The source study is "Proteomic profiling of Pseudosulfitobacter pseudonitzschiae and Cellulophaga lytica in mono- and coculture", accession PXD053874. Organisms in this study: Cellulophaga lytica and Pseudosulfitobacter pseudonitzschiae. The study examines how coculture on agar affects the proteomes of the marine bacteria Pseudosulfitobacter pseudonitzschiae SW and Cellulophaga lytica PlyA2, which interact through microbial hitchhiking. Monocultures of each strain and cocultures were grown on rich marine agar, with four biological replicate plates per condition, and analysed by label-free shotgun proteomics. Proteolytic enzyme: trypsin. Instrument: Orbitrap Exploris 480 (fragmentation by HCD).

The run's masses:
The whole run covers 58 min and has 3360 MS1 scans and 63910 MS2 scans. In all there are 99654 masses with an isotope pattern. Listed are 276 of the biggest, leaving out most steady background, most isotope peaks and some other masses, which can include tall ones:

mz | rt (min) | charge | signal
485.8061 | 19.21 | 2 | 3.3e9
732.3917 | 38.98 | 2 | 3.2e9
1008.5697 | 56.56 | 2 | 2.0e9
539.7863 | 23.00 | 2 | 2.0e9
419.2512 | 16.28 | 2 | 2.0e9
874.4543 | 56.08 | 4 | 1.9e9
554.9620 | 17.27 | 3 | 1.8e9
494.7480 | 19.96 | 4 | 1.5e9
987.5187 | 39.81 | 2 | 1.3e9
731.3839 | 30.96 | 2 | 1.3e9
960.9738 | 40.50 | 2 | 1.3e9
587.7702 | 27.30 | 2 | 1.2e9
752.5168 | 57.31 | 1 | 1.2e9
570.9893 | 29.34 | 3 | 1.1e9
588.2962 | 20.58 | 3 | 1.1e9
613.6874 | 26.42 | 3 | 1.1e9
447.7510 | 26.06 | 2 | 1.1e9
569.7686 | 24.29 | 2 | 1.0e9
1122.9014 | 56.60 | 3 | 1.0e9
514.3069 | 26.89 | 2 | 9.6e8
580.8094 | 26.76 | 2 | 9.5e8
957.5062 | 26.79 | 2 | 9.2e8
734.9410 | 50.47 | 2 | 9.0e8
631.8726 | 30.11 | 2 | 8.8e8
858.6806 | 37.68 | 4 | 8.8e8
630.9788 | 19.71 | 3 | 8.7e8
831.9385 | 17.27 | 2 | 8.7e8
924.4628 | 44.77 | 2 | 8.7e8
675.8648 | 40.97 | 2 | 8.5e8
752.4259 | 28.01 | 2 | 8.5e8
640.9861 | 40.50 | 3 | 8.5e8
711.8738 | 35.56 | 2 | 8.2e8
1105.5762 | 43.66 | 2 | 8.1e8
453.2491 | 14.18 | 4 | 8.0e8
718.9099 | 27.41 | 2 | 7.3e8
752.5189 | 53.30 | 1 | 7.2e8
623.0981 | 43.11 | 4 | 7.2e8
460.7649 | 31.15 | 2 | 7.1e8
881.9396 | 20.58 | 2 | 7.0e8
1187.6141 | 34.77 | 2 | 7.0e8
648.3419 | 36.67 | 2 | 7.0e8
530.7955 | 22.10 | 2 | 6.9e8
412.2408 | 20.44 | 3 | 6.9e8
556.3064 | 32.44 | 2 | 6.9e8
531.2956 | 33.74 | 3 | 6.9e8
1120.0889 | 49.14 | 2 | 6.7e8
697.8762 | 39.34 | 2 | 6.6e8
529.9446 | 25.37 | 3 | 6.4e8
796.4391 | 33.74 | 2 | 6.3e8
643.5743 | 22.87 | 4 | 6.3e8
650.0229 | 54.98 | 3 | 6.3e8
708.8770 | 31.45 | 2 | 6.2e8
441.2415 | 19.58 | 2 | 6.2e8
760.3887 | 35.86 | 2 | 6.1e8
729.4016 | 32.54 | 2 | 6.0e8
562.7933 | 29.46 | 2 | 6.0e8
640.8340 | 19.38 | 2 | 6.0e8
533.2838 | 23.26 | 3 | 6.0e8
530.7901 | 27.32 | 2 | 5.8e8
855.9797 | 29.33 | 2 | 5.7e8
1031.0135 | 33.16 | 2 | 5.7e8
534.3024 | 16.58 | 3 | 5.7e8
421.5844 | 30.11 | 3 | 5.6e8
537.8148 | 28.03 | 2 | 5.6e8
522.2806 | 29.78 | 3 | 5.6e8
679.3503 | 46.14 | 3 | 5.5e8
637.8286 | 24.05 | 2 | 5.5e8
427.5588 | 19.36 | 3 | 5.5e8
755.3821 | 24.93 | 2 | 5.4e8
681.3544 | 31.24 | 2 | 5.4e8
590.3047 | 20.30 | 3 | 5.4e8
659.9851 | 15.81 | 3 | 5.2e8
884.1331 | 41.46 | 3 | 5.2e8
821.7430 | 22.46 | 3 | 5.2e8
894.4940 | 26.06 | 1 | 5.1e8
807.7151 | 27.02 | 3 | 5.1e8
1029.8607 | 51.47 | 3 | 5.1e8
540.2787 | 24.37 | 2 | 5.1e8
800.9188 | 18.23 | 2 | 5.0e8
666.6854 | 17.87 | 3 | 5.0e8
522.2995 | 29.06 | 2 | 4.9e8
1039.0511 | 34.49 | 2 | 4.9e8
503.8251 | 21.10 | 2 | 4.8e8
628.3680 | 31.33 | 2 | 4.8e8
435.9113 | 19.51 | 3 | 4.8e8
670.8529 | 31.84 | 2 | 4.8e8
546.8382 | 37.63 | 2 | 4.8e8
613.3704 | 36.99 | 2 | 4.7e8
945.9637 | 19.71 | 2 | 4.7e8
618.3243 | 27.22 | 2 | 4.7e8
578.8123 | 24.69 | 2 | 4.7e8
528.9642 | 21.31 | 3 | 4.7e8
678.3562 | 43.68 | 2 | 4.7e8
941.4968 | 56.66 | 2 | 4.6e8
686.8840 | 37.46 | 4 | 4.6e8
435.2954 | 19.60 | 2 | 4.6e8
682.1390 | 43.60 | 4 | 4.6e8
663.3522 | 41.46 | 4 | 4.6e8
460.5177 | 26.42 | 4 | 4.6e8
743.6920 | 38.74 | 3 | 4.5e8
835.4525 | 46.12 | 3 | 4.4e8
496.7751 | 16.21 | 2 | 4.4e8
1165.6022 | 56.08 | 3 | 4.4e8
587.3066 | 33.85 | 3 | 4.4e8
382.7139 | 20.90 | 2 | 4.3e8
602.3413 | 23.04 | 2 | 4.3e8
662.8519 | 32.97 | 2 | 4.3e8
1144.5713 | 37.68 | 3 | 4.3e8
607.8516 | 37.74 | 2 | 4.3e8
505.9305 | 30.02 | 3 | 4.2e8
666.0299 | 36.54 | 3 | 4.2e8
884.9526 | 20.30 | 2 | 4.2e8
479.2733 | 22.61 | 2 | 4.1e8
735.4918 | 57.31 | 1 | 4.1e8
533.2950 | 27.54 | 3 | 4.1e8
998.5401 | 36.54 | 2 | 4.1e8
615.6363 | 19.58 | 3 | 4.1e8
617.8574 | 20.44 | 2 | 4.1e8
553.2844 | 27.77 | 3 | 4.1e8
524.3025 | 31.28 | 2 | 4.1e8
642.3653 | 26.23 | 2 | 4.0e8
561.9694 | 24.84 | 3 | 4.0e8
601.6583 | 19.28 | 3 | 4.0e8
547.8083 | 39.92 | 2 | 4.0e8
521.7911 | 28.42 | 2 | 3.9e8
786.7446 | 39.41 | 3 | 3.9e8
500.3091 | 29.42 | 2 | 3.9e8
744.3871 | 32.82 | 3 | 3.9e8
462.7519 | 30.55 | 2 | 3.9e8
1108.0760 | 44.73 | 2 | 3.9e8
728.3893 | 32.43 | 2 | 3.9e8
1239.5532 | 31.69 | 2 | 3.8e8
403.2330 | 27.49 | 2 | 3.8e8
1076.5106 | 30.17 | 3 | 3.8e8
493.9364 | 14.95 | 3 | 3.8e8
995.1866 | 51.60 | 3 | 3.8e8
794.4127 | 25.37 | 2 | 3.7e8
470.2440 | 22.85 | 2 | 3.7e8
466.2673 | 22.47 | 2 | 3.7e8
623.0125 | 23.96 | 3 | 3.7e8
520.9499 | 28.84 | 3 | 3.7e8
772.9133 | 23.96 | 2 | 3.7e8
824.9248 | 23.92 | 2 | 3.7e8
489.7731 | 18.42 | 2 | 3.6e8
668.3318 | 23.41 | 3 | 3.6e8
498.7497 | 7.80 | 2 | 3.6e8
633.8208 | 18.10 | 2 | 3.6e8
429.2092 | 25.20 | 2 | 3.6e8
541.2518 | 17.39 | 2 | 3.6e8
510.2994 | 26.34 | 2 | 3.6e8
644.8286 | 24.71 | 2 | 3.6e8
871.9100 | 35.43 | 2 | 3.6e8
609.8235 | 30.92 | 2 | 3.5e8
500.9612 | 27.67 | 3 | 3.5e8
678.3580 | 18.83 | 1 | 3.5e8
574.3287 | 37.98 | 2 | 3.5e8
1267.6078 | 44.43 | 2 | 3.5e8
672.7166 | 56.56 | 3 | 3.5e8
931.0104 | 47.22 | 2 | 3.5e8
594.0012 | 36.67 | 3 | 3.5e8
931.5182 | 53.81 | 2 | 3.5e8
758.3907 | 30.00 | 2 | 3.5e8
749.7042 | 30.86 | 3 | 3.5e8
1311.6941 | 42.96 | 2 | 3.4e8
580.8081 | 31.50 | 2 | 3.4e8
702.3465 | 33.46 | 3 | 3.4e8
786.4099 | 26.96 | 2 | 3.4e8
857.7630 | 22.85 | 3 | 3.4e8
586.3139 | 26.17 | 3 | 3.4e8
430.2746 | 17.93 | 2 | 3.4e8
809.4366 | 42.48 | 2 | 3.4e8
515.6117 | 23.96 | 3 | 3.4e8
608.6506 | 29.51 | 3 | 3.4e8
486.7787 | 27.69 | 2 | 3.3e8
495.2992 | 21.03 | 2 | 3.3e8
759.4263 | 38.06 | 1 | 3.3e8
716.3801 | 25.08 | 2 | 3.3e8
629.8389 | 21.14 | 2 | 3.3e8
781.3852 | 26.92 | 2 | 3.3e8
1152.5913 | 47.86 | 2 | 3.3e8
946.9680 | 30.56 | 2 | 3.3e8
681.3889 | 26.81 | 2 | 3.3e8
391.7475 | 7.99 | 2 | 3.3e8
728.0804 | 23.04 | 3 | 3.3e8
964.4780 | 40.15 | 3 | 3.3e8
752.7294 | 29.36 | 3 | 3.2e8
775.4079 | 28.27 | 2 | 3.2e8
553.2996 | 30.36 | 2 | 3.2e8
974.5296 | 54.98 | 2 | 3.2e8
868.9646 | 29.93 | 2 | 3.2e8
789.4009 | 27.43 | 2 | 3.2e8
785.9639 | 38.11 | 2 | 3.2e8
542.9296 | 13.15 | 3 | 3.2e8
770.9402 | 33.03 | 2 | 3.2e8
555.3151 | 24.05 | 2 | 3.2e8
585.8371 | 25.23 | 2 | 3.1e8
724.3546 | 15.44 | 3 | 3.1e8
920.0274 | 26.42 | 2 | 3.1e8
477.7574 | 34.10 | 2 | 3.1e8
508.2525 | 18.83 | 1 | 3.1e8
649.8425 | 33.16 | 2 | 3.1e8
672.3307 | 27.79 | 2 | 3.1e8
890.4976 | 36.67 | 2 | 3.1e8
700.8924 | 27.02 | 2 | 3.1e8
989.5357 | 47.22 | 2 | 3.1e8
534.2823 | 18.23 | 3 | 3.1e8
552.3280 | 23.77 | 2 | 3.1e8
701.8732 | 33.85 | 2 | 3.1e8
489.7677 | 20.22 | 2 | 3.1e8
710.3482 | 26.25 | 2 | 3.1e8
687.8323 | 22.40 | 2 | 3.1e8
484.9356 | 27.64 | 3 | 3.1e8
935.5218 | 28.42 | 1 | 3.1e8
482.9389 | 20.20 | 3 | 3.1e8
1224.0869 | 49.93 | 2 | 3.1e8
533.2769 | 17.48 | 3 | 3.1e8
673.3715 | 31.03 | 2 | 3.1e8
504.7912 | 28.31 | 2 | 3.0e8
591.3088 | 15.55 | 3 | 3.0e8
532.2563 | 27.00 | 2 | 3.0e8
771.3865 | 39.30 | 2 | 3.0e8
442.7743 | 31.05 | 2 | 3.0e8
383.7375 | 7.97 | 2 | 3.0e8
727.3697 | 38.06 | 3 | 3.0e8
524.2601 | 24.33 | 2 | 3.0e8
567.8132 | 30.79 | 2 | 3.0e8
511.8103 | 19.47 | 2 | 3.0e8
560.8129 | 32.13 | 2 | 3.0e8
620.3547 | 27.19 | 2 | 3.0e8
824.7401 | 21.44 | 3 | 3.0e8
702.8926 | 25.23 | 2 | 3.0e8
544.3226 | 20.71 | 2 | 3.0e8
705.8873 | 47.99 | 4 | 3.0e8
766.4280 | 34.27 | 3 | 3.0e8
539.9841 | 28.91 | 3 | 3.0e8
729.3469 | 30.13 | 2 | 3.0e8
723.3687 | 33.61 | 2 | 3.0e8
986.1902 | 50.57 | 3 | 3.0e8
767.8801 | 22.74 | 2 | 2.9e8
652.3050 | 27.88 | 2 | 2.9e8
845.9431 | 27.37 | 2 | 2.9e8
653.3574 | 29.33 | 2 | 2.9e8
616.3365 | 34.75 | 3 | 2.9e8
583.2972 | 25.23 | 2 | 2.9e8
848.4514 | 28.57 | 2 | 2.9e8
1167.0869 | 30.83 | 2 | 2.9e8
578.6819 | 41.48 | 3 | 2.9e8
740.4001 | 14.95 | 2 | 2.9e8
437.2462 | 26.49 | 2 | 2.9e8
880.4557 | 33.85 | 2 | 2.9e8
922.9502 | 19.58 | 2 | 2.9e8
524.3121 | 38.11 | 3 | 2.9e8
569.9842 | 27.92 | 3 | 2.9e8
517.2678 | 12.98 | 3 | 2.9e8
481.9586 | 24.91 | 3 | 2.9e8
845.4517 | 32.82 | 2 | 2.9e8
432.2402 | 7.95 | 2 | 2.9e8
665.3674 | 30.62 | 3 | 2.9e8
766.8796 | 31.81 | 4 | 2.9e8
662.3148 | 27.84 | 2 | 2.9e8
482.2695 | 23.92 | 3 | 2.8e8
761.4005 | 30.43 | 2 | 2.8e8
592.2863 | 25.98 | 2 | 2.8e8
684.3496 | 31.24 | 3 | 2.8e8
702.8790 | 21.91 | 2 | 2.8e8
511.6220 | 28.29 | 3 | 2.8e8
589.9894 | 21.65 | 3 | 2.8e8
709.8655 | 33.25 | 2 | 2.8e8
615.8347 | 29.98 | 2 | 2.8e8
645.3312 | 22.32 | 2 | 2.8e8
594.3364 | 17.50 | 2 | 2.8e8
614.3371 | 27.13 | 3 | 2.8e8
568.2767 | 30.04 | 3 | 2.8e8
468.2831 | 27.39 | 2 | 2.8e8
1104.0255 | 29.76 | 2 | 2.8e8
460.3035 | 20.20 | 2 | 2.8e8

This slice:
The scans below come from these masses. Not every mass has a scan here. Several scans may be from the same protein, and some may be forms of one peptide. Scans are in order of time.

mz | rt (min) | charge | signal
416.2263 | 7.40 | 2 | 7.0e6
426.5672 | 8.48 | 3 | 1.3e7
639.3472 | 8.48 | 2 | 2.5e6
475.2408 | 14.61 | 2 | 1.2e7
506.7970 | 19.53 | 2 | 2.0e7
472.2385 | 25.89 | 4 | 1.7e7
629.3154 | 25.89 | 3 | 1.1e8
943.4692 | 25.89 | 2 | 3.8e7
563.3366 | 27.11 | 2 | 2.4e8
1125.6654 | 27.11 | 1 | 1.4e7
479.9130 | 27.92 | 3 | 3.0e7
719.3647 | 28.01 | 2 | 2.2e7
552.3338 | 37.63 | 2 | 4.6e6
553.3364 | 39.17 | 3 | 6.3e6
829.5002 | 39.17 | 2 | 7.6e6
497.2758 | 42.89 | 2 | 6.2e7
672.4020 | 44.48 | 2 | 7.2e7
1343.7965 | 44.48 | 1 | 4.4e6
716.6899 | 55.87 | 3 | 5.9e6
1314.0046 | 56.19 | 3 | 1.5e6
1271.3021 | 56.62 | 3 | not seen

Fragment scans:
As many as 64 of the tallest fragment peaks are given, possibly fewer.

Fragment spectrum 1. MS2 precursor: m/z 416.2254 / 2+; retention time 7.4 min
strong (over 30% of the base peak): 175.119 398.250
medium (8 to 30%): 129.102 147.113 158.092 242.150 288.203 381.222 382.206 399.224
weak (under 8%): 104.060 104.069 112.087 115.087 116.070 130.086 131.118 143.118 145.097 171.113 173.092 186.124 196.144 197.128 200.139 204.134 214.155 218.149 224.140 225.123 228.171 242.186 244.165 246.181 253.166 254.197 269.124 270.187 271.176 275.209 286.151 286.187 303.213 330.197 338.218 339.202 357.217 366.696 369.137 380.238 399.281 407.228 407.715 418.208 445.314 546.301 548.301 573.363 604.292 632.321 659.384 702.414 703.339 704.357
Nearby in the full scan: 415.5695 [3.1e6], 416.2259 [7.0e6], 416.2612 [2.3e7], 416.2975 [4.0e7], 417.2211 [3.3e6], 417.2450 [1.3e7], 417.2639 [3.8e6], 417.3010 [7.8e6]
Peptide: KAAHNYK
Certainty: 30%
From: Linalool 8-monooxygenase (Celly_2485, F0RI21), if the peptide is right
Fragment matches:
  147.113 y1
  632.321 y5
  200.139 b2
  271.176 b3
  129.102 y1-H2O
  130.086 y1-NH3
  253.166 b3-H2O
  407.715 parent-NH3 2+

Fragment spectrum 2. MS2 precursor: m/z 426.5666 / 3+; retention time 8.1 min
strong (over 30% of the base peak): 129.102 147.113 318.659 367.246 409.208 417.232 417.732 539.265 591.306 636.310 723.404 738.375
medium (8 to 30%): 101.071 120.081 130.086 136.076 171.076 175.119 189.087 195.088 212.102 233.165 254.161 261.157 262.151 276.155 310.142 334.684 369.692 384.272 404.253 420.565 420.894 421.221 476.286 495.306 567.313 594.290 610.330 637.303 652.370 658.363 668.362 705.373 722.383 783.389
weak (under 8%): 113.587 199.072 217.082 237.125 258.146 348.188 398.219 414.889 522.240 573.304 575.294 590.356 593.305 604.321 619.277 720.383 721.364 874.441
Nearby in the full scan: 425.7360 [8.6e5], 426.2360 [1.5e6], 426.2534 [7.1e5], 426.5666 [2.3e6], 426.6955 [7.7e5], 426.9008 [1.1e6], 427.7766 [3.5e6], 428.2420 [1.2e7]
Peptide: RPLQDTYKEK
Certainty: 99%
From: Linalool 8-monooxygenase (Celly_2485, F0RI21)
Fragment matches:
  147.113 y1
  276.155 y2
  404.253 y3
  567.313 y4
  668.362 y5
  334.684 y5 2+
  783.389 y6
  254.161 b2
  367.246 b3
  495.306 b4
  610.330 b5
  874.441 b7
  129.102 y1-H2O
  130.086 y1-NH3
  258.146 y2-H2O
  175.119 b3-H2O 2+
  593.305 b5-NH3
  420.565 parent-H2O 3+
  420.894 parent-NH3 3+
  101.071 imm. Q
  136.076 imm. Y

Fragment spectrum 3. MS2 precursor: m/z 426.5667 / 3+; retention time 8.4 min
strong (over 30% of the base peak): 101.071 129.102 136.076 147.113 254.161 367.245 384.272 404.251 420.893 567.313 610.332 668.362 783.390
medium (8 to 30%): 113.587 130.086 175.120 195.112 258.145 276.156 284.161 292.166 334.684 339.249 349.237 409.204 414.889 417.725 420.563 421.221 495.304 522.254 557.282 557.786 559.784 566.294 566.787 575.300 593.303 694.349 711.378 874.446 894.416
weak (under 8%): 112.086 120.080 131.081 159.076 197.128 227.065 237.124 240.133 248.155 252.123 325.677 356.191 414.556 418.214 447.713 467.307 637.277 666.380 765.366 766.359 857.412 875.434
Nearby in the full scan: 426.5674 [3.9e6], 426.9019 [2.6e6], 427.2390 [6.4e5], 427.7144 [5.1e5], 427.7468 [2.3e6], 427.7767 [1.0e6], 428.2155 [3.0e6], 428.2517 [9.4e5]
The same precursor as scan 2 and at about the same time. Recurring here: that scan's b7, y1, y2, y3, y4, y5, y5 2+ and y6.
Peptide: RPLQDTYKEK
Certainty: 99%
From: Linalool 8-monooxygenase (Celly_2485, F0RI21)
Fragment matches:
  147.113 y1
  276.156 y2
  404.251 y3
  567.313 y4
  284.161 y4 2+
  668.362 y5
  334.684 y5 2+
  783.390 y6
  254.161 b2
  367.245 b3
  495.304 b4
  248.155 b4 2+
  610.332 b5
  711.378 b6
  356.191 b6 2+
  874.446 b7
  566.294 b9 2+
  129.102 y1-H2O
  130.086 y1-NH3
  258.145 y2-H2O
  325.677 y5-H2O 2+
  766.359 y6-NH3
  894.416 y7-NH3
  447.713 y7-NH3 2+
  349.237 b3-H2O
  175.120 b3-H2O 2+
  593.303 b5-NH3
  694.349 b6-NH3
  857.412 b7-NH3
  339.249 a3
  467.307 a4
  420.563 parent-H2O 3+
  420.893 parent-NH3 3+
  292.166 int(YK)
  522.254 int(TYKE)
  101.071 imm. Q
  112.086 imm. R-NH3
  136.076 imm. Y

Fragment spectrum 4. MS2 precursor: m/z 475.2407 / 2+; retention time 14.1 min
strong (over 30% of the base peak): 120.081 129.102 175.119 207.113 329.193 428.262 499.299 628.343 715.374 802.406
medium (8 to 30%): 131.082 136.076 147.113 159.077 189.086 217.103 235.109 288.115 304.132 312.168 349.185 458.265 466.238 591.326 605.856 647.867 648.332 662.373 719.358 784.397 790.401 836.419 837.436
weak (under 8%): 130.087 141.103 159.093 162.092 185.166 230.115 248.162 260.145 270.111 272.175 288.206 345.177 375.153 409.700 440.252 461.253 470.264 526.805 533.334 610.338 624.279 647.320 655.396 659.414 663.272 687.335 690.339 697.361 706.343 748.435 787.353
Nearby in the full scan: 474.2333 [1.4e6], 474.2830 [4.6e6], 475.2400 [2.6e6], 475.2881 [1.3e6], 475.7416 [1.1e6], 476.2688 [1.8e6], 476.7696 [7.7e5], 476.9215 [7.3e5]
Peptide: FSSEAVPGR
Certainty: 99%
From: Linalool 8-monooxygenase (Celly_2485, F0RI21)
Fragment matches:
  175.119 y1
  329.193 y3
  428.262 y4
  499.299 y5
  628.343 y6
  715.374 y7
  802.406 y8
  235.109 b2
  312.168 y3-NH3
  610.338 y6-H2O
  697.361 y7-H2O
  349.185 y7-H2O 2+
  784.397 y8-H2O
  304.132 b3-H2O
  207.113 a2
  466.238 parent-H2O 2+
  375.153 int(SSEA)
  120.081 imm. F

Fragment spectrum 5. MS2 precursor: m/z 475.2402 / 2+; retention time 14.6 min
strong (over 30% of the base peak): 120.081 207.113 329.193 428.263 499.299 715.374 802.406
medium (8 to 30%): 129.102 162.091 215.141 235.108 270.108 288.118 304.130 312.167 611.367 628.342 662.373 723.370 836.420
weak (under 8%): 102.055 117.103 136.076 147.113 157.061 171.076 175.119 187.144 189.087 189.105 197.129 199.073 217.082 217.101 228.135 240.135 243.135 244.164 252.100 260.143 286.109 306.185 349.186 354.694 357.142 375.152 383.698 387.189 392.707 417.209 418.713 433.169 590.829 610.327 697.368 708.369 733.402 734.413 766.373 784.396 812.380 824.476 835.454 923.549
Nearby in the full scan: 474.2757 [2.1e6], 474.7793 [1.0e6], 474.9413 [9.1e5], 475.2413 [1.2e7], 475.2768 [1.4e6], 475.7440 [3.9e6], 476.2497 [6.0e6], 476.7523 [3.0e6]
The same precursor as scan 4. The peaks in common include that scan's b2, y1, y3, y4, y5, y6, y7 and y8.
Peptide: FSSEAVPGR
Certainty: 99%
From: Linalool 8-monooxygenase (Celly_2485, F0RI21)
Fragment matches:
  175.119 y1
  329.193 y3
  428.263 y4
  499.299 y5
  628.342 y6
  715.374 y7
  802.406 y8
  235.108 b2
  312.167 y3-NH3
  610.327 y6-H2O
  697.368 y7-H2O
  349.186 y7-H2O 2+
  784.396 y8-H2O
  304.130 b3-H2O
  433.169 b4-H2O
  207.113 a2
  189.087 int(SE-CO)
  197.129 int(VP)
  199.073 int(SE-H2O)
  217.082 int(SE)
  270.108 int(SEA-H2O)
  288.118 int(SEA)
  375.152 int(SSEA)
  387.189 int(SEAV)
  102.055 imm. E
  120.081 imm. F

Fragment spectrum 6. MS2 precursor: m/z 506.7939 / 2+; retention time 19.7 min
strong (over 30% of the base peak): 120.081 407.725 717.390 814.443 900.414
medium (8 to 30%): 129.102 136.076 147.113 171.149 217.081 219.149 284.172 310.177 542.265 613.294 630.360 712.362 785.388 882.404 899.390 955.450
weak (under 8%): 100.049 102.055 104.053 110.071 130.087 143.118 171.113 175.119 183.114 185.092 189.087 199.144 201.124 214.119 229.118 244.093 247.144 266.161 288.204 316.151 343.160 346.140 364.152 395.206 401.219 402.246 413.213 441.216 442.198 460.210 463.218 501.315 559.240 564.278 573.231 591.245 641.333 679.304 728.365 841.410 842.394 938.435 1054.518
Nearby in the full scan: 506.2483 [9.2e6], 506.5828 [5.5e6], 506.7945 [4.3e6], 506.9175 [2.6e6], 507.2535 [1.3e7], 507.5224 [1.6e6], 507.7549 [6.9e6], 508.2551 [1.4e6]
Peptide: VVPSEVNIR
Certainty: 99%
From: Linalool 8-monooxygenase (Celly_2485, F0RI21)
Fragment matches:
  175.119 y1
  288.204 y2
  402.246 y3
  501.315 y4
  630.360 y5
  717.390 y6
  814.443 y7
  407.725 y7 2+
  199.144 b2
  171.149 a2
  316.151 int(SEV)
  343.160 int(EVN)
  102.055 imm. E

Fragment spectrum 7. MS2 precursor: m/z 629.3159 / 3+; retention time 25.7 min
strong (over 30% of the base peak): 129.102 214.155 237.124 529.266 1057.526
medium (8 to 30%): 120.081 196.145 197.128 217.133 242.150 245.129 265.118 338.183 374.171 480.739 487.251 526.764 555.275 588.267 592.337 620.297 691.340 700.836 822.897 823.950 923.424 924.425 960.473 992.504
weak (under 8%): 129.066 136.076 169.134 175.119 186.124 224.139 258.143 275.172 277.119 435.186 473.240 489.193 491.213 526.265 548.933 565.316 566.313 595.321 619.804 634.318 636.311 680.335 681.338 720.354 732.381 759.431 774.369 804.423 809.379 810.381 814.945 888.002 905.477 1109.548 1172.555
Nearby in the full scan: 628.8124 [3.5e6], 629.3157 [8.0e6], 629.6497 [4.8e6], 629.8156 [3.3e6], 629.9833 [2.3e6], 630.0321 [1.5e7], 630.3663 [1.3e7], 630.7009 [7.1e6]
Peptide: QIPFEVDPPMHKEYR
Certainty: 99%
From: Linalool 8-monooxygenase (Celly_2485, F0RI21)
Fragment matches:
  175.119 y1
  338.183 y2
  595.321 y4
  732.381 y5
  960.473 y7
  480.739 y7 2+
  1057.526 y8
  529.266 y8 2+
  1172.555 y9
  636.311 y10 2+
  700.836 y11 2+
  774.369 y12 2+
  822.897 y13 2+
  548.933 y13 3+
  242.150 b2
  224.139 b2-H2O
  214.155 a2
  217.133 int(PF-CO)
  245.129 int(PF)
  258.143 int(KE)
  277.119 int(FE)
  374.171 int(PFE)
  473.240 int(PFEV)
  491.213 int(FEVD)
  588.267 int(PFEVD)
  720.354 int(PPMHKE)
  120.081 imm. F
  136.076 imm. Y

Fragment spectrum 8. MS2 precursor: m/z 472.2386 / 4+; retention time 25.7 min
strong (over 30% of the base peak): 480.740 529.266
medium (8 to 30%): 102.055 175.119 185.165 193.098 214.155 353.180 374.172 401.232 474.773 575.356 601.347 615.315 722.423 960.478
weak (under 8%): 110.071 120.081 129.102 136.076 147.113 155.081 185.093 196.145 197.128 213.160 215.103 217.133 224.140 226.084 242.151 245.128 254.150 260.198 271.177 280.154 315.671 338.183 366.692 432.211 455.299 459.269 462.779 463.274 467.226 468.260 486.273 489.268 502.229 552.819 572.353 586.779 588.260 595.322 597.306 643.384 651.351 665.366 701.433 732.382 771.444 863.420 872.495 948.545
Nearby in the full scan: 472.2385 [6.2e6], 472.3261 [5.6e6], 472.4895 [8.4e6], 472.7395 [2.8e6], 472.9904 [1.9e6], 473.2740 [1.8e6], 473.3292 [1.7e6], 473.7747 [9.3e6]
Same neutral mass as scan 7, at another charge and at about the same time. Shared peaks include scan 7's b2, y1, y2, y4, y5, y7, y7 2+ and y8 2+.
Peptide: QIPFEVDPPMHKEYR
Certainty: 99%
From: Linalool 8-monooxygenase (Celly_2485, F0RI21)
Fragment matches:
  175.119 y1
  338.183 y2
  467.226 y3
  595.322 y4
  732.382 y5
  366.692 y5 2+
  863.420 y6
  432.211 y6 2+
  960.478 y7
  480.740 y7 2+
  529.266 y8 2+
  353.180 y8 3+
  586.779 y9 2+
  242.151 b2
  486.273 b4
  615.315 b5
  224.140 b2-H2O
  468.260 b4-H2O
  597.306 b5-H2O
  214.155 a2
  215.103 int(VD)
  217.133 int(PF-CO)
  245.128 int(PF)
  374.172 int(PFE)
  102.055 imm. E
  110.071 imm. H
  120.081 imm. F
  136.076 imm. Y

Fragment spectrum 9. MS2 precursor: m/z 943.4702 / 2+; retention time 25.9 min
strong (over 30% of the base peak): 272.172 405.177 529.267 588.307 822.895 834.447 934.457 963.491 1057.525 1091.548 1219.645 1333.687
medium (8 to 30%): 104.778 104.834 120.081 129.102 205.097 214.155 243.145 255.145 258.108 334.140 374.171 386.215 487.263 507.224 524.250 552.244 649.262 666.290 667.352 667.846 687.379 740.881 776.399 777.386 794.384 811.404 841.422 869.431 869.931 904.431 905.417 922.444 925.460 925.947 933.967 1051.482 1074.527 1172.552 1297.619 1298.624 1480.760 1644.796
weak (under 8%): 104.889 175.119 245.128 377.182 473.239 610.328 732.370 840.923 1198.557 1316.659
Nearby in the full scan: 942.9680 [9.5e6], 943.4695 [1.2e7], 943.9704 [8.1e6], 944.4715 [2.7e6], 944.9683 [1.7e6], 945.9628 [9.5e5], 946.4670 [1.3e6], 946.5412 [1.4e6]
Peptide: FGEAFNKQEFVTTNPR with an M+1 precursor
Certainty: 90%
From: Glycine--tRNA ligase (glyQS, F0RFH7)
Fragment matches:
  175.119 y1
  272.172 y2
  386.215 y3
  487.263 y4
  588.307 y5
  687.379 y6
  834.447 y7
  963.491 y8
  1091.548 y9
  1219.645 y10
  610.328 y10 2+
  1333.687 y11
  667.352 y11 2+
  1480.760 y12
  740.881 y12 2+
  776.399 y13 2+
  840.923 y14 2+
  869.431 y15 2+
  205.097 b2
  334.140 b3
  405.177 b4
  552.244 b5
  666.290 b6
  794.384 b7
  922.444 b8
  1051.482 b9
  1198.557 b10
  1297.619 b11
  255.145 y2-NH3
  473.239 y8-H2O 2+
  1074.527 y9-NH3
  1316.659 y11-NH3
  732.370 y12-NH3 2+
  649.262 b6-NH3
  904.431 b8-H2O
  905.417 b8-NH3
  377.182 a4
  524.250 a5
  933.967 parent-H2O 2+
  934.457 parent-NH3 2+
  243.145 int(NK)
  258.108 int(QE)
  120.081 imm. F
  841.422 y14 2+ isotope
  869.931 y15 2+ isotope
  1298.624 b11 isotope

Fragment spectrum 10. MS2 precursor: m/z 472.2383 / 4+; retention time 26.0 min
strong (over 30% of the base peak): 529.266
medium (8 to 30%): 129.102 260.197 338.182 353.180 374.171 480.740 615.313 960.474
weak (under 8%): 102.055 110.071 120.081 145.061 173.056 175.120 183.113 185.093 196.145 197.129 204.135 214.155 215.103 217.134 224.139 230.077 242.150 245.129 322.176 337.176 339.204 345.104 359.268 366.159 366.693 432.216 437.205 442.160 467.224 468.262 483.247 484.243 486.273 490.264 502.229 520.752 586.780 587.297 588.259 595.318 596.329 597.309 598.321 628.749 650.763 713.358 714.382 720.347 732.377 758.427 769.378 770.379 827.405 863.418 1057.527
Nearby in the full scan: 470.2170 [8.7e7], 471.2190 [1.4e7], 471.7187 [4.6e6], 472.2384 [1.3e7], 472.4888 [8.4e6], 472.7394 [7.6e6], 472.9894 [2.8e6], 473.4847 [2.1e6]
Same precursor as scan 8 and at about the same time. The peaks in common include that scan's y5 2+, y6, y6 2+, y7, y7 2+, y8 2+, y8 3+ and y9 2+.
Peptide: QIPFEVDPPMHKEYR
Certainty: 99%
From: Linalool 8-monooxygenase (Celly_2485, F0RI21)
Fragment matches:
  175.120 y1
  338.182 y2
  467.224 y3
  595.318 y4
  732.377 y5
  366.693 y5 2+
  863.418 y6
  432.216 y6 2+
  960.474 y7
  480.740 y7 2+
  1057.527 y8
  529.266 y8 2+
  353.180 y8 3+
  586.780 y9 2+
  242.150 b2
  339.204 b3
  486.273 b4
  615.313 b5
  714.382 b6
  520.752 y8-NH3 2+
  224.139 b2-H2O
  322.176 b3-NH3
  468.262 b4-H2O
  597.309 b5-H2O
  214.155 a2
  215.103 int(VD)
  217.134 int(PF-CO)
  245.129 int(PF)
  366.159 int(PMH)
  374.171 int(PFE)
  720.347 int(PPMHKE)
  102.055 imm. E
  110.071 imm. H
  120.081 imm. F

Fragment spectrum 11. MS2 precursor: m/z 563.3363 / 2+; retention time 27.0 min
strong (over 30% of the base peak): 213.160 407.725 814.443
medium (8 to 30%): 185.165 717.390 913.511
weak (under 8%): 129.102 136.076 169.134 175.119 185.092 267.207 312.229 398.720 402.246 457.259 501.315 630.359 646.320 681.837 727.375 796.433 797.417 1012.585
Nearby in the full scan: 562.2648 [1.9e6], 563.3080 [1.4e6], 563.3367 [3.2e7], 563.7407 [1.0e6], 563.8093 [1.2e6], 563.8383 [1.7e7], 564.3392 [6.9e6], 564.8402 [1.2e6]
Compared with scan 6, the neutral mass is about 113.08 Da heavier. Shared peaks include scan 6's y1, y3, y4, y5, y6, y7 and y7 2+. Moved by the same mass: that scan's b2 to 312.229 (b3 here).
Peptide: IVVPSEVNIR
Certainty: 99%
From: Linalool 8-monooxygenase (Celly_2485, F0RI21)
Fragment matches:
  175.119 y1
  402.246 y3
  501.315 y4
  630.359 y5
  717.390 y6
  814.443 y7
  407.725 y7 2+
  913.511 y8
  457.259 y8 2+
  1012.585 y9
  213.160 b2
  312.229 b3
  796.433 y7-H2O
  797.417 y7-NH3
  398.720 y7-H2O 2+
  185.165 a2
  185.092 int(PS)

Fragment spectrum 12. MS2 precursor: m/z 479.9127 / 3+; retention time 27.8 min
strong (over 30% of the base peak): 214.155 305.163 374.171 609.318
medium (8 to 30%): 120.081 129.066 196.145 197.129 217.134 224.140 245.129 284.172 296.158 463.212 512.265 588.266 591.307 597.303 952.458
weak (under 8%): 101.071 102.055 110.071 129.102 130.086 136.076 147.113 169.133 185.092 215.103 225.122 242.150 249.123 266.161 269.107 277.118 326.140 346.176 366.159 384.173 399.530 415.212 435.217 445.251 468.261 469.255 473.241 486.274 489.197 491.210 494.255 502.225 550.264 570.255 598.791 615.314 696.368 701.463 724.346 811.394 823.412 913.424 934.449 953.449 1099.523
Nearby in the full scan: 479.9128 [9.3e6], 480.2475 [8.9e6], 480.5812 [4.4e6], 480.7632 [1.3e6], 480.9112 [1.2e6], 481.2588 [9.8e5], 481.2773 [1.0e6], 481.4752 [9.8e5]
Relative to scan 10, the neutral mass is about 448.21 Da lighter. Recurring here: that scan's b2, b4 and b5. Shifted by that mass: that scan's y4 to 147.113 (y1 here), y5 to 284.172 (y2 here), y6 to 415.212 (y3 here), y7 to 512.265 (y4 here), y8 to 609.318 (y5 here).
Peptide: QIPFEVDPPMHK
Certainty: 99%
From: Linalool 8-monooxygenase (Celly_2485, F0RI21)
Fragment matches:
  147.113 y1
  284.172 y2
  415.212 y3
  512.265 y4
  609.318 y5
  305.163 y5 2+
  724.346 y6
  823.412 y7
  952.458 y8
  1099.523 y9
  550.264 y9 2+
  598.791 y10 2+
  399.530 y10 3+
  242.150 b2
  486.274 b4
  615.314 b5
  129.102 y1-H2O
  130.086 y1-NH3
  266.161 y2-H2O
  494.255 y4-H2O
  934.449 y8-H2O
  224.140 b2-H2O
  225.122 b2-NH3
  468.261 b4-H2O
  597.303 b5-H2O
  696.368 b6-H2O
  811.394 b7-H2O
  101.071 a1
  214.155 a2
  215.103 int(VD)
  217.134 int(PF-CO)
  245.129 int(PF)
  249.123 int(FE-CO)
  269.107 int(MH)
  277.118 int(FE)
  366.159 int(PMH)
  374.171 int(PFE)
  463.212 int(PPMH)
  473.241 int(PFEV)
  491.210 int(FEVD)
  588.266 int(PFEVD)
  102.055 imm. E
  110.071 imm. H
  120.081 imm. F

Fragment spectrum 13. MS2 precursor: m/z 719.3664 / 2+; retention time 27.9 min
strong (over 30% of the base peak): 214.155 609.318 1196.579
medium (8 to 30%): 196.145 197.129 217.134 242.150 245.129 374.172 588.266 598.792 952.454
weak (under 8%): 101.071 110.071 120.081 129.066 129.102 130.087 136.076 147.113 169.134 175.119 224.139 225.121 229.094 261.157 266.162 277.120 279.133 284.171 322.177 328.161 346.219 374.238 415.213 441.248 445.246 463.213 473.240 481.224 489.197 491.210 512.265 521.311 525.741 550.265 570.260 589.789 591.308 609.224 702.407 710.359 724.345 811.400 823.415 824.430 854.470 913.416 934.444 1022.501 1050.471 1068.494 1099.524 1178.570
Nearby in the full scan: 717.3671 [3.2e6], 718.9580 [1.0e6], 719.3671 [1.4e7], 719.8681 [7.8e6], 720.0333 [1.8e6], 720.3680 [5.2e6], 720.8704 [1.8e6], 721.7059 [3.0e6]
Same neutral mass as scan 12, at another charge and at about the same time. Shared peaks include that scan's y4, y5, y6, y7, y8, y9, y9 2+ and y10 2+.
Peptide: QIPFEVDPPMHK
Certainty: 99%
From: Linalool 8-monooxygenase (Celly_2485, F0RI21)
Fragment matches:
  147.113 y1
  284.171 y2
  415.213 y3
  512.265 y4
  609.318 y5
  724.345 y6
  823.415 y7
  952.454 y8
  1099.524 y9
  550.265 y9 2+
  1196.579 y10
  598.792 y10 2+
  242.150 b2
  129.102 y1-H2O
  130.087 y1-NH3
  266.162 y2-H2O
  934.444 y8-H2O
  1178.570 y10-H2O
  589.789 y10-H2O 2+
  224.139 b2-H2O
  225.121 b2-NH3
  322.177 b3-NH3
  811.400 b7-H2O
  101.071 a1
  214.155 a2
  710.359 parent-H2O 2+
  217.134 int(PF-CO)
  245.129 int(PF)
  277.120 int(FE)
  374.172 int(PFE)
  463.213 int(PPMH)
  473.240 int(PFEV)
  588.266 int(PFEVD)
  110.071 imm. H
  120.081 imm. F

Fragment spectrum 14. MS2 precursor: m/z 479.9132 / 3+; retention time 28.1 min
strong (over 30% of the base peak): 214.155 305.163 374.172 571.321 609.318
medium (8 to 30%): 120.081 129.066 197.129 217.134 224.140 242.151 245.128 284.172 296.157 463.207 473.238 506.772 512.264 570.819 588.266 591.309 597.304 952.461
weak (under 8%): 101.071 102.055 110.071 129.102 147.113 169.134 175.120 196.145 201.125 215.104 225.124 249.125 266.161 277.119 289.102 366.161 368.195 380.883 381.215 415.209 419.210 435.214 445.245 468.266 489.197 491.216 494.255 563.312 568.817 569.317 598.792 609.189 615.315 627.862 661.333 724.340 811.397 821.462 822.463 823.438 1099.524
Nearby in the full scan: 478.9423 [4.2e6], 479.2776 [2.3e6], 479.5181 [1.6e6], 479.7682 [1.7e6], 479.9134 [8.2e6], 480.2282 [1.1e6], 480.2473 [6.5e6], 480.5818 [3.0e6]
The same neutral mass as scan 13, in a different charge state and at about the same time. The peaks in common include scan 13's y2, y3, y4, y5, y6, y8, y9 and y10 2+.
Peptide: QIPFEVDPPMHK
Certainty: 99%
From: Linalool 8-monooxygenase (Celly_2485, F0RI21)
Fragment matches:
  147.113 y1
  284.172 y2
  415.209 y3
  512.264 y4
  609.318 y5
  305.163 y5 2+
  724.340 y6
  952.461 y8
  1099.524 y9
  598.792 y10 2+
  242.151 b2
  615.315 b5
  129.102 y1-H2O
  266.161 y2-H2O
  494.255 y4-H2O
  224.140 b2-H2O
  225.124 b2-NH3
  468.266 b4-H2O
  597.304 b5-H2O
  811.397 b7-H2O
  101.071 a1
  214.155 a2
  215.104 int(VD)
  217.134 int(PF-CO)
  245.128 int(PF)
  249.125 int(FE-CO)
  277.119 int(FE)
  366.161 int(PMH)
  374.172 int(PFE)
  473.238 int(PFEV)
  491.216 int(FEVD)
  588.266 int(PFEVD)
  102.055 imm. E
  110.071 imm. H
  120.081 imm. F

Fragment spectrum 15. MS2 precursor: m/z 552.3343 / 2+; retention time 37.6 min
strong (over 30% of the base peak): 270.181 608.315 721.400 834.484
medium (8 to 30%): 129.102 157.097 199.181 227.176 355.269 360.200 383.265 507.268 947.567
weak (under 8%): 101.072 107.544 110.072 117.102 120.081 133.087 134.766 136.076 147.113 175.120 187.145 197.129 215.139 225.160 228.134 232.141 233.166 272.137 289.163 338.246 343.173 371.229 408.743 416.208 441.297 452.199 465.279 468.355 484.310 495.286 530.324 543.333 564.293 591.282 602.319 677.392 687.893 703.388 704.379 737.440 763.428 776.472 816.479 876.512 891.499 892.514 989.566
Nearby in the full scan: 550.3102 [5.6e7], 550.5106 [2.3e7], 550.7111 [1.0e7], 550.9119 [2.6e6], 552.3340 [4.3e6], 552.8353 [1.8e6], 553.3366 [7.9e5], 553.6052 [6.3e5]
Peptide: GVLILTFAGGR
Certainty: 99%
From: Linalool 8-monooxygenase (Celly_2485, F0RI21)
Fragment matches:
  175.120 y1
  232.141 y2
  289.163 y3
  360.200 y4
  507.268 y5
  608.315 y6
  721.400 y7
  834.484 y8
  947.567 y9
  157.097 b2
  270.181 b3
  383.265 b4
  272.137 y3-NH3
  343.173 y4-NH3
  703.388 y7-H2O
  704.379 y7-NH3
  816.479 y8-H2O
  408.743 y8-H2O 2+
  465.279 y9-H2O 2+
  129.102 a2
  355.269 a4
  543.333 parent-H2O 2+
  187.145 int(LT-CO)
  197.129 int(LT-H2O)
  199.181 int(LI-CO)
  215.139 int(LT)
  227.176 int(LI)
  120.081 imm. F

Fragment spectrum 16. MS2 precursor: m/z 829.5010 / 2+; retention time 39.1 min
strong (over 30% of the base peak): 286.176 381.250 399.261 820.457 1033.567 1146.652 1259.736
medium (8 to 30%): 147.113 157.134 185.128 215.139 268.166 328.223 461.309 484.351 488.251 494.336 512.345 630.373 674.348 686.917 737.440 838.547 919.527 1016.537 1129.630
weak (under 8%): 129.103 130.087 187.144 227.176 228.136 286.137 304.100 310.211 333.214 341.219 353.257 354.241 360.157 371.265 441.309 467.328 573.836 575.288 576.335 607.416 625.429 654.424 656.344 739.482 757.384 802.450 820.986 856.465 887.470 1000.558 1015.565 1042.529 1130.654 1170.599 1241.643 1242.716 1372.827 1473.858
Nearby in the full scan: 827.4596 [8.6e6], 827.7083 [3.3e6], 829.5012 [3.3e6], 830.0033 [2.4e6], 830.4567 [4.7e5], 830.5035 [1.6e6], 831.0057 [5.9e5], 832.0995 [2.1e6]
Peptide: ALTLLLNVPFDKSVK
Certainty: 99%
From: Linalool 8-monooxygenase (Celly_2485, F0RI21)
Fragment matches:
  147.113 y1
  333.214 y3
  461.309 y4
  576.335 y5
  820.457 y7
  919.527 y8
  1033.567 y9
  1146.652 y10
  1259.736 y11
  630.373 y11 2+
  1372.827 y12
  686.917 y12 2+
  1473.858 y13
  737.440 y13 2+
  185.128 b2
  286.176 b3
  399.261 b4
  512.345 b5
  625.429 b6
  838.547 b8
  129.103 y1-H2O
  130.087 y1-NH3
  802.450 y7-H2O
  1015.565 y9-H2O
  1016.537 y9-NH3
  1129.630 y10-NH3
  1242.716 y11-NH3
  268.166 b3-H2O
  381.250 b4-H2O
  494.336 b5-H2O
  607.416 b6-H2O
  157.134 a2
  371.265 a4
  484.351 a5
  820.986 parent-NH3 2+
  187.144 int(LT-CO)
  215.139 int(LT)
  227.176 int(LL)
  228.136 int(LN)
  310.211 int(LTL-H2O)
  328.223 int(LTL)
  341.219 int(LLN)
  360.157 int(PFD)
  441.309 int(LTLL)
  488.251 int(PFDK)
  674.348 int(PFDKSV)

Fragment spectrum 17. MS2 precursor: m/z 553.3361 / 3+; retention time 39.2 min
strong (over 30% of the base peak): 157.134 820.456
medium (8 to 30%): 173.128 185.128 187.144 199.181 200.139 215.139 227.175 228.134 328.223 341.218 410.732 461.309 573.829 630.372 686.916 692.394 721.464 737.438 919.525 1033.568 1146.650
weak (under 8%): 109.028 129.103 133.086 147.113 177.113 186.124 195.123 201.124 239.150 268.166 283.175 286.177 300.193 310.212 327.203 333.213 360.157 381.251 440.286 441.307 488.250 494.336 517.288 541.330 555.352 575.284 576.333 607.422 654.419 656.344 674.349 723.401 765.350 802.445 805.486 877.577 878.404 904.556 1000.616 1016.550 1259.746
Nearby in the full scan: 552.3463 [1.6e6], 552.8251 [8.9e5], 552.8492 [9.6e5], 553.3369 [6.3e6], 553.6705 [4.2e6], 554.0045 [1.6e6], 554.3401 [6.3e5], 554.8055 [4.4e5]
The same neutral mass as scan 16, in a different charge state and at about the same time. Shared peaks include scan 16's y7, y8, y9, y10, y11, y11 2+, y12 2+ and y13 2+.
Peptide: ALTLLLNVPFDKSVK
Certainty: 99%
From: Linalool 8-monooxygenase (Celly_2485, F0RI21)
Fragment matches:
  147.113 y1
  333.213 y3
  461.309 y4
  576.333 y5
  723.401 y6
  820.456 y7
  410.732 y7 2+
  919.525 y8
  1033.568 y9
  517.288 y9 2+
  1146.650 y10
  573.829 y10 2+
  1259.746 y11
  630.372 y11 2+
  686.916 y12 2+
  737.438 y13 2+
  185.128 b2
  286.177 b3
  129.103 y1-H2O
  802.445 y7-H2O
  1016.550 y9-NH3
  268.166 b3-H2O
  381.251 b4-H2O
  494.336 b5-H2O
  607.422 b6-H2O
  721.464 b7-H2O
  157.134 a2
  187.144 int(LT-CO)
  199.181 int(LL-CO)
  200.139 int(LN-CO)
  215.139 int(LT)
  227.175 int(LL)
  228.134 int(LN)
  310.212 int(LTL-H2O)
  327.203 int(LNV)
  328.223 int(LTL)
  341.218 int(LLN)
  360.157 int(PFD)
  440.286 int(LLNV)
  441.307 int(LTLL)
  488.250 int(PFDK)
  575.284 int(PFDKS)
  674.349 int(PFDKSV)

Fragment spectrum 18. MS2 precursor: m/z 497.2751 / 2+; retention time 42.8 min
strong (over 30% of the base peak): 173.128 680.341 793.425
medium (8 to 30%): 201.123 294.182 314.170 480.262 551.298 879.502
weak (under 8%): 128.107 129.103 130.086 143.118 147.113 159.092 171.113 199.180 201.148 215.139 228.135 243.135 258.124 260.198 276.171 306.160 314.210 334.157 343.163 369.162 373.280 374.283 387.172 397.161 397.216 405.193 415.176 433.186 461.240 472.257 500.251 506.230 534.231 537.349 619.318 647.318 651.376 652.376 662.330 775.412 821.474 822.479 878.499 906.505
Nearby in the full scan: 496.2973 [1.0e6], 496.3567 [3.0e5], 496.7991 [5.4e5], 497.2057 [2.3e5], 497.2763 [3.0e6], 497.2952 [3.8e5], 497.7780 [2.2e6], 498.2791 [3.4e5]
Peptide: SLLEAWFK
Certainty: 99%
From: Linalool 8-monooxygenase (Celly_2485, F0RI21)
Fragment matches:
  147.113 y1
  294.182 y2
  480.262 y3
  551.298 y4
  680.341 y5
  793.425 y6
  397.216 y6 2+
  906.505 y7
  201.123 b2
  314.210 b3
  129.103 y1-H2O
  130.086 y1-NH3
  276.171 y2-H2O
  662.330 y5-H2O
  775.412 y6-H2O
  173.128 a2
  215.139 int(LE-CO)
  243.135 int(LE)
  258.124 int(AW)
  306.160 int(WF-CO)
  314.170 int(LEA)
  334.157 int(WF)
  405.193 int(AWF)
  500.251 int(LEAW)
  534.231 int(EAWF)
  159.092 imm. W

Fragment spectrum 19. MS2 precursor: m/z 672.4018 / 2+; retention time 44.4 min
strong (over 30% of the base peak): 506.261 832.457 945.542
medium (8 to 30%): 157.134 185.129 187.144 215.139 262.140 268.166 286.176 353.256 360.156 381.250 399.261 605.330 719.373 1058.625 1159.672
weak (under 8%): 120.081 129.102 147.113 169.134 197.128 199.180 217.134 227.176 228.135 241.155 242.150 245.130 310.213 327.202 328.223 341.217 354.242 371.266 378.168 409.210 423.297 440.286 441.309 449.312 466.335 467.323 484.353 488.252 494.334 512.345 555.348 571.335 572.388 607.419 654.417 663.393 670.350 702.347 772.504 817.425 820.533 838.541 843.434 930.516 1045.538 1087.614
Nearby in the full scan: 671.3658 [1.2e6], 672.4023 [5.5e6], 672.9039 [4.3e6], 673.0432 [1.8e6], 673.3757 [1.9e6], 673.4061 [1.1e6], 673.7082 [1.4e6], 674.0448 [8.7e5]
Against scan 17, the neutral mass is about 314.20 Da lighter. The peaks in common include scan 17's b2, b3 and y1. Moved by the same mass: that scan's y5 to 262.140 (y2 here), y6 to 409.210 (y3 here), y7 to 506.261 (y4 here), y8 to 605.330 (y5 here), y9 to 719.373 (y6 here).
Peptide: ALTLLLNVPFDK
Certainty: 99%
From: Linalool 8-monooxygenase (Celly_2485, F0RI21)
Fragment matches:
  147.113 y1
  262.140 y2
  409.210 y3
  506.261 y4
  605.330 y5
  719.373 y6
  832.457 y7
  945.542 y8
  1058.625 y9
  1159.672 y10
  185.129 b2
  286.176 b3
  399.261 b4
  512.345 b5
  838.541 b8
  129.102 y1-H2O
  488.252 y4-H2O
  702.347 y6-NH3
  571.335 y10-H2O 2+
  268.166 b3-H2O
  381.250 b4-H2O
  494.334 b5-H2O
  607.419 b6-H2O
  820.533 b8-H2O
  157.134 a2
  371.266 a4
  484.353 a5
  663.393 parent-H2O 2+
  169.134 int(VP-CO)
  187.144 int(LT-CO)
  197.128 int(VP)
  199.180 int(LL-CO)
  215.139 int(LT)
  217.134 int(PF-CO)
  227.176 int(LL)
  228.135 int(LN)
  245.130 int(PF)
  310.213 int(LTL-H2O)
  327.202 int(LNV)
  328.223 int(LTL)
  341.217 int(LLN)
  360.156 int(PFD)
  440.286 int(LLNV)
  441.309 int(LTLL)
  120.081 imm. F
Further peaks fit a co-eluting peptide: DRLDVAFIDAESIVLGKR/3 at m/z 673.04, with y5 572.388, b6 670.350, y7 772.504, b7 817.425, b9 1045.538, y10 1087.614

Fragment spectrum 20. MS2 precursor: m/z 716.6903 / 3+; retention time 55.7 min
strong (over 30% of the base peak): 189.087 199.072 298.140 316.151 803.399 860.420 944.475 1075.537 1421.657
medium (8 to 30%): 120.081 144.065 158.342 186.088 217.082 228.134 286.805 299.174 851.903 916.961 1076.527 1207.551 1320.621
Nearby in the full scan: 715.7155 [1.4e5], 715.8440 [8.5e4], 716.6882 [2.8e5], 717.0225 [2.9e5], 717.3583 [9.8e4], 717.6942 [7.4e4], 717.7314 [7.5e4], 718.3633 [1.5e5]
Peptide: DTVINALTNMMSYFSANKK
Certainty: 90%
From: Linalool 8-monooxygenase (Celly_2485, F0RI21)
Fragment matches:
  944.475 y8
  1075.537 y9
  1320.621 y11
  1421.657 y12
  803.399 y14 2+
  860.420 y15 2+
  916.961 y16 2+
  217.082 b2
  316.151 b3
  851.903 y15-NH3 2+
  199.072 b2-H2O
  298.140 b3-H2O
  189.087 a2
  186.088 int(NA)
  228.134 int(IN)
  299.174 int(INA)
  120.081 imm. F

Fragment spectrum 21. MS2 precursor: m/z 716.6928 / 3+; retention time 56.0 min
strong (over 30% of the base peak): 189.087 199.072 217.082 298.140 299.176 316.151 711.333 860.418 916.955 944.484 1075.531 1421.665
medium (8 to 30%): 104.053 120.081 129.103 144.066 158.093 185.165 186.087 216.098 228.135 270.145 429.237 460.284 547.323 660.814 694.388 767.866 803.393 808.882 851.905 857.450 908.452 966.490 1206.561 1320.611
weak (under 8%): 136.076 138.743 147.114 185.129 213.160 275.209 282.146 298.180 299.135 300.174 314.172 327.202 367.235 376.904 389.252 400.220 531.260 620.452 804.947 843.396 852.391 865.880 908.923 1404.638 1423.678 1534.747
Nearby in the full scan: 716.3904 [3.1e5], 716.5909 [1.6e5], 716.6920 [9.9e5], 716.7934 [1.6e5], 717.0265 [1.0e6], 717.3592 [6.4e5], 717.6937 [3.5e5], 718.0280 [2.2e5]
Same precursor as scan 20 and at about the same time. Shared peaks include scan 20's b3, y8, y9, y11, y12, y14 2+, y15 2+ and y16 2+.
Peptide: DTVINALTNMMSYFSANKK
Certainty: 90%
From: Linalool 8-monooxygenase (Celly_2485, F0RI21)
Fragment matches:
  147.114 y1
  275.209 y2
  389.252 y3
  460.284 y4
  547.323 y5
  694.388 y6
  857.450 y7
  944.484 y8
  1075.531 y9
  1206.561 y10
  1320.611 y11
  660.814 y11 2+
  1421.665 y12
  711.333 y12 2+
  1534.747 y13
  767.866 y13 2+
  803.393 y14 2+
  860.418 y15 2+
  916.955 y16 2+
  966.490 y17 2+
  217.082 b2
  316.151 b3
  429.237 b4
  129.103 y1-H2O
  1404.638 y12-NH3
  851.905 y15-NH3 2+
  908.452 y16-NH3 2+
  199.072 b2-H2O
  298.140 b3-H2O
  189.087 a2
  158.093 int(NA-CO)
  185.129 int(AL)
  185.165 int(VI-CO)
  186.087 int(NA)
  213.160 int(VI)
  216.098 int(TN)
  228.135 int(IN)
  327.202 int(VIN)
  400.220 int(NALT)
  104.053 imm. M
  120.081 imm. F
  136.076 imm. Y

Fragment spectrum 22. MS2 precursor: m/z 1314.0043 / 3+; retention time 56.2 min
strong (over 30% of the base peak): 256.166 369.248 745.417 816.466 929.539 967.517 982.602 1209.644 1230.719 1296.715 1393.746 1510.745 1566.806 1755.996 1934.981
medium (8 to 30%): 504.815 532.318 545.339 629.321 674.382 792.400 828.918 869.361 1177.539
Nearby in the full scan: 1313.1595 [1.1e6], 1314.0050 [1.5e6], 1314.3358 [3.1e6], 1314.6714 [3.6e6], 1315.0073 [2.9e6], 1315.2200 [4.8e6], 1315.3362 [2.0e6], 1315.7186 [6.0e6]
Peptide: AAILYNYIDEEIDNAIANPTDNLYSTLLAAEVNGKK
Certainty: 90%
From: Linalool 8-monooxygenase (Celly_2485, F0RI21)
Fragment matches:
  545.339 y5
  674.382 y6
  745.417 y7
  816.466 y8
  929.539 y9
  1230.719 y12
  1393.746 y13
  967.517 y18 2+
  1934.981 y35 2+
  256.166 b3
  369.248 b4
  532.318 b5
  629.321 b6-NH3
  792.400 b7-NH3

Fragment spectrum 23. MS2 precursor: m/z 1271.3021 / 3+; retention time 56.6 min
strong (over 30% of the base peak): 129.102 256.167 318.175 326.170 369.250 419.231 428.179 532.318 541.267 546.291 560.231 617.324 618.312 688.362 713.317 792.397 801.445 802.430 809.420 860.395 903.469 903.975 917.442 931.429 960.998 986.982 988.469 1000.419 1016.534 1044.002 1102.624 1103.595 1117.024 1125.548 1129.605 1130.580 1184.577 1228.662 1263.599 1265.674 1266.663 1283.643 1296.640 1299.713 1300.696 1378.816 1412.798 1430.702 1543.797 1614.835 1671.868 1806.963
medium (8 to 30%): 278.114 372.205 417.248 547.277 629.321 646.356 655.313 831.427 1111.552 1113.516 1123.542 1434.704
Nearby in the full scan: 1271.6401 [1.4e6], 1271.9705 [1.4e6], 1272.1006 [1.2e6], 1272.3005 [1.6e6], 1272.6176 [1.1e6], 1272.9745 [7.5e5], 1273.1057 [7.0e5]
Relative to scan 22, this peptide measures about 128.11 Da lighter. The peaks in common include scan 22's b3, b4 and b5. Shifted by that mass, divided by the ion's charge: that scan's y7 to 617.324 (y6 here), y8 to 688.362 (y7 here), y9 to 801.445 (y8 here), y12 to 1102.624 (y11 here), y18 2+ to 903.469 (y17 2+ here).
Peptide: AAILYNYIDEEIDNAIANPTDNLYSTLLAAEVNGK
Certainty: 90%
From: Linalool 8-monooxygenase (Celly_2485, F0RI21)
Fragment matches:
  318.175 y3
  417.248 y4
  546.291 y5
  617.324 y6
  688.362 y7
  801.445 y8
  1102.624 y11
  1265.674 y12
  903.469 y17 2+
  256.167 b3
  369.250 b4
  532.318 b5
  646.356 b6
  809.420 b7
  129.102 y1-H2O
  629.321 b6-NH3
  792.397 b7-NH3
  428.179 int(NPTD)

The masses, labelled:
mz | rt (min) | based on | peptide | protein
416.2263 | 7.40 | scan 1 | KAAHNYK (only a guess) | Linalool 8-monooxygenase (F0RI21), if the peptide is right
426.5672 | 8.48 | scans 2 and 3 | RPLQDTYKEK | Linalool 8-monooxygenase (F0RI21)
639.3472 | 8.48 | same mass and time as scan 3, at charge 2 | RPLQDTYKEK | Linalool 8-monooxygenase (F0RI21)
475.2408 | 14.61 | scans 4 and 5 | FSSEAVPGR | Linalool 8-monooxygenase (F0RI21)
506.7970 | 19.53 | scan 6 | VVPSEVNIR | Linalool 8-monooxygenase (F0RI21)
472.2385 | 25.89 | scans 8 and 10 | QIPFEVDPPMHKEYR | Linalool 8-monooxygenase (F0RI21)
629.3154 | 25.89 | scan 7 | QIPFEVDPPMHKEYR | Linalool 8-monooxygenase (F0RI21)
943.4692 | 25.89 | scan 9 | FGEAFNKQEFVTTNPR with an M+1 precursor | glyQS
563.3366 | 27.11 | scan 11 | IVVPSEVNIR | Linalool 8-monooxygenase (F0RI21)
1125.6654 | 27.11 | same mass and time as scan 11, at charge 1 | IVVPSEVNIR | Linalool 8-monooxygenase (F0RI21)
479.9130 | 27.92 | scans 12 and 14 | QIPFEVDPPMHK | Linalool 8-monooxygenase (F0RI21)
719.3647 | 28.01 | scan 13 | QIPFEVDPPMHK | Linalool 8-monooxygenase (F0RI21)
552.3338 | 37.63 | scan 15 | GVLILTFAGGR | Linalool 8-monooxygenase (F0RI21)
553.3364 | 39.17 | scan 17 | ALTLLLNVPFDKSVK | Linalool 8-monooxygenase (F0RI21)
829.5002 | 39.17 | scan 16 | ALTLLLNVPFDKSVK | Linalool 8-monooxygenase (F0RI21)
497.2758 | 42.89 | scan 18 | SLLEAWFK | Linalool 8-monooxygenase (F0RI21)
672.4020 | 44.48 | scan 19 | ALTLLLNVPFDK | Linalool 8-monooxygenase (F0RI21)
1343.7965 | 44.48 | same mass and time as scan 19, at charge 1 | ALTLLLNVPFDK | Linalool 8-monooxygenase (F0RI21)
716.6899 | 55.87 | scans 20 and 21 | DTVINALTNMMSYFSANKK | Linalool 8-monooxygenase (F0RI21)
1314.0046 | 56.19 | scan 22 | AAILYNYIDEEIDNAIANPTDNLYSTLLAAEVNGKK | Linalool 8-monooxygenase (F0RI21)
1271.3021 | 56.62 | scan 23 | AAILYNYIDEEIDNAIANPTDNLYSTLLAAEVNGK | Linalool 8-monooxygenase (F0RI21)

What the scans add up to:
- Scans 2, 3, 4, 5, 6, 7, 8, 10, 11, 12, 13, 14, 15, 16, 17, 18, 19, 20, 21, 22 and 23: 13 peptides of Linalool 8-monooxygenase (Celly_2485, F0RI21). These scans cover residues 48-66, 70-102, 134-148, 169-204 and 212-241 of its 385 residues. Scan 1 may belong here too.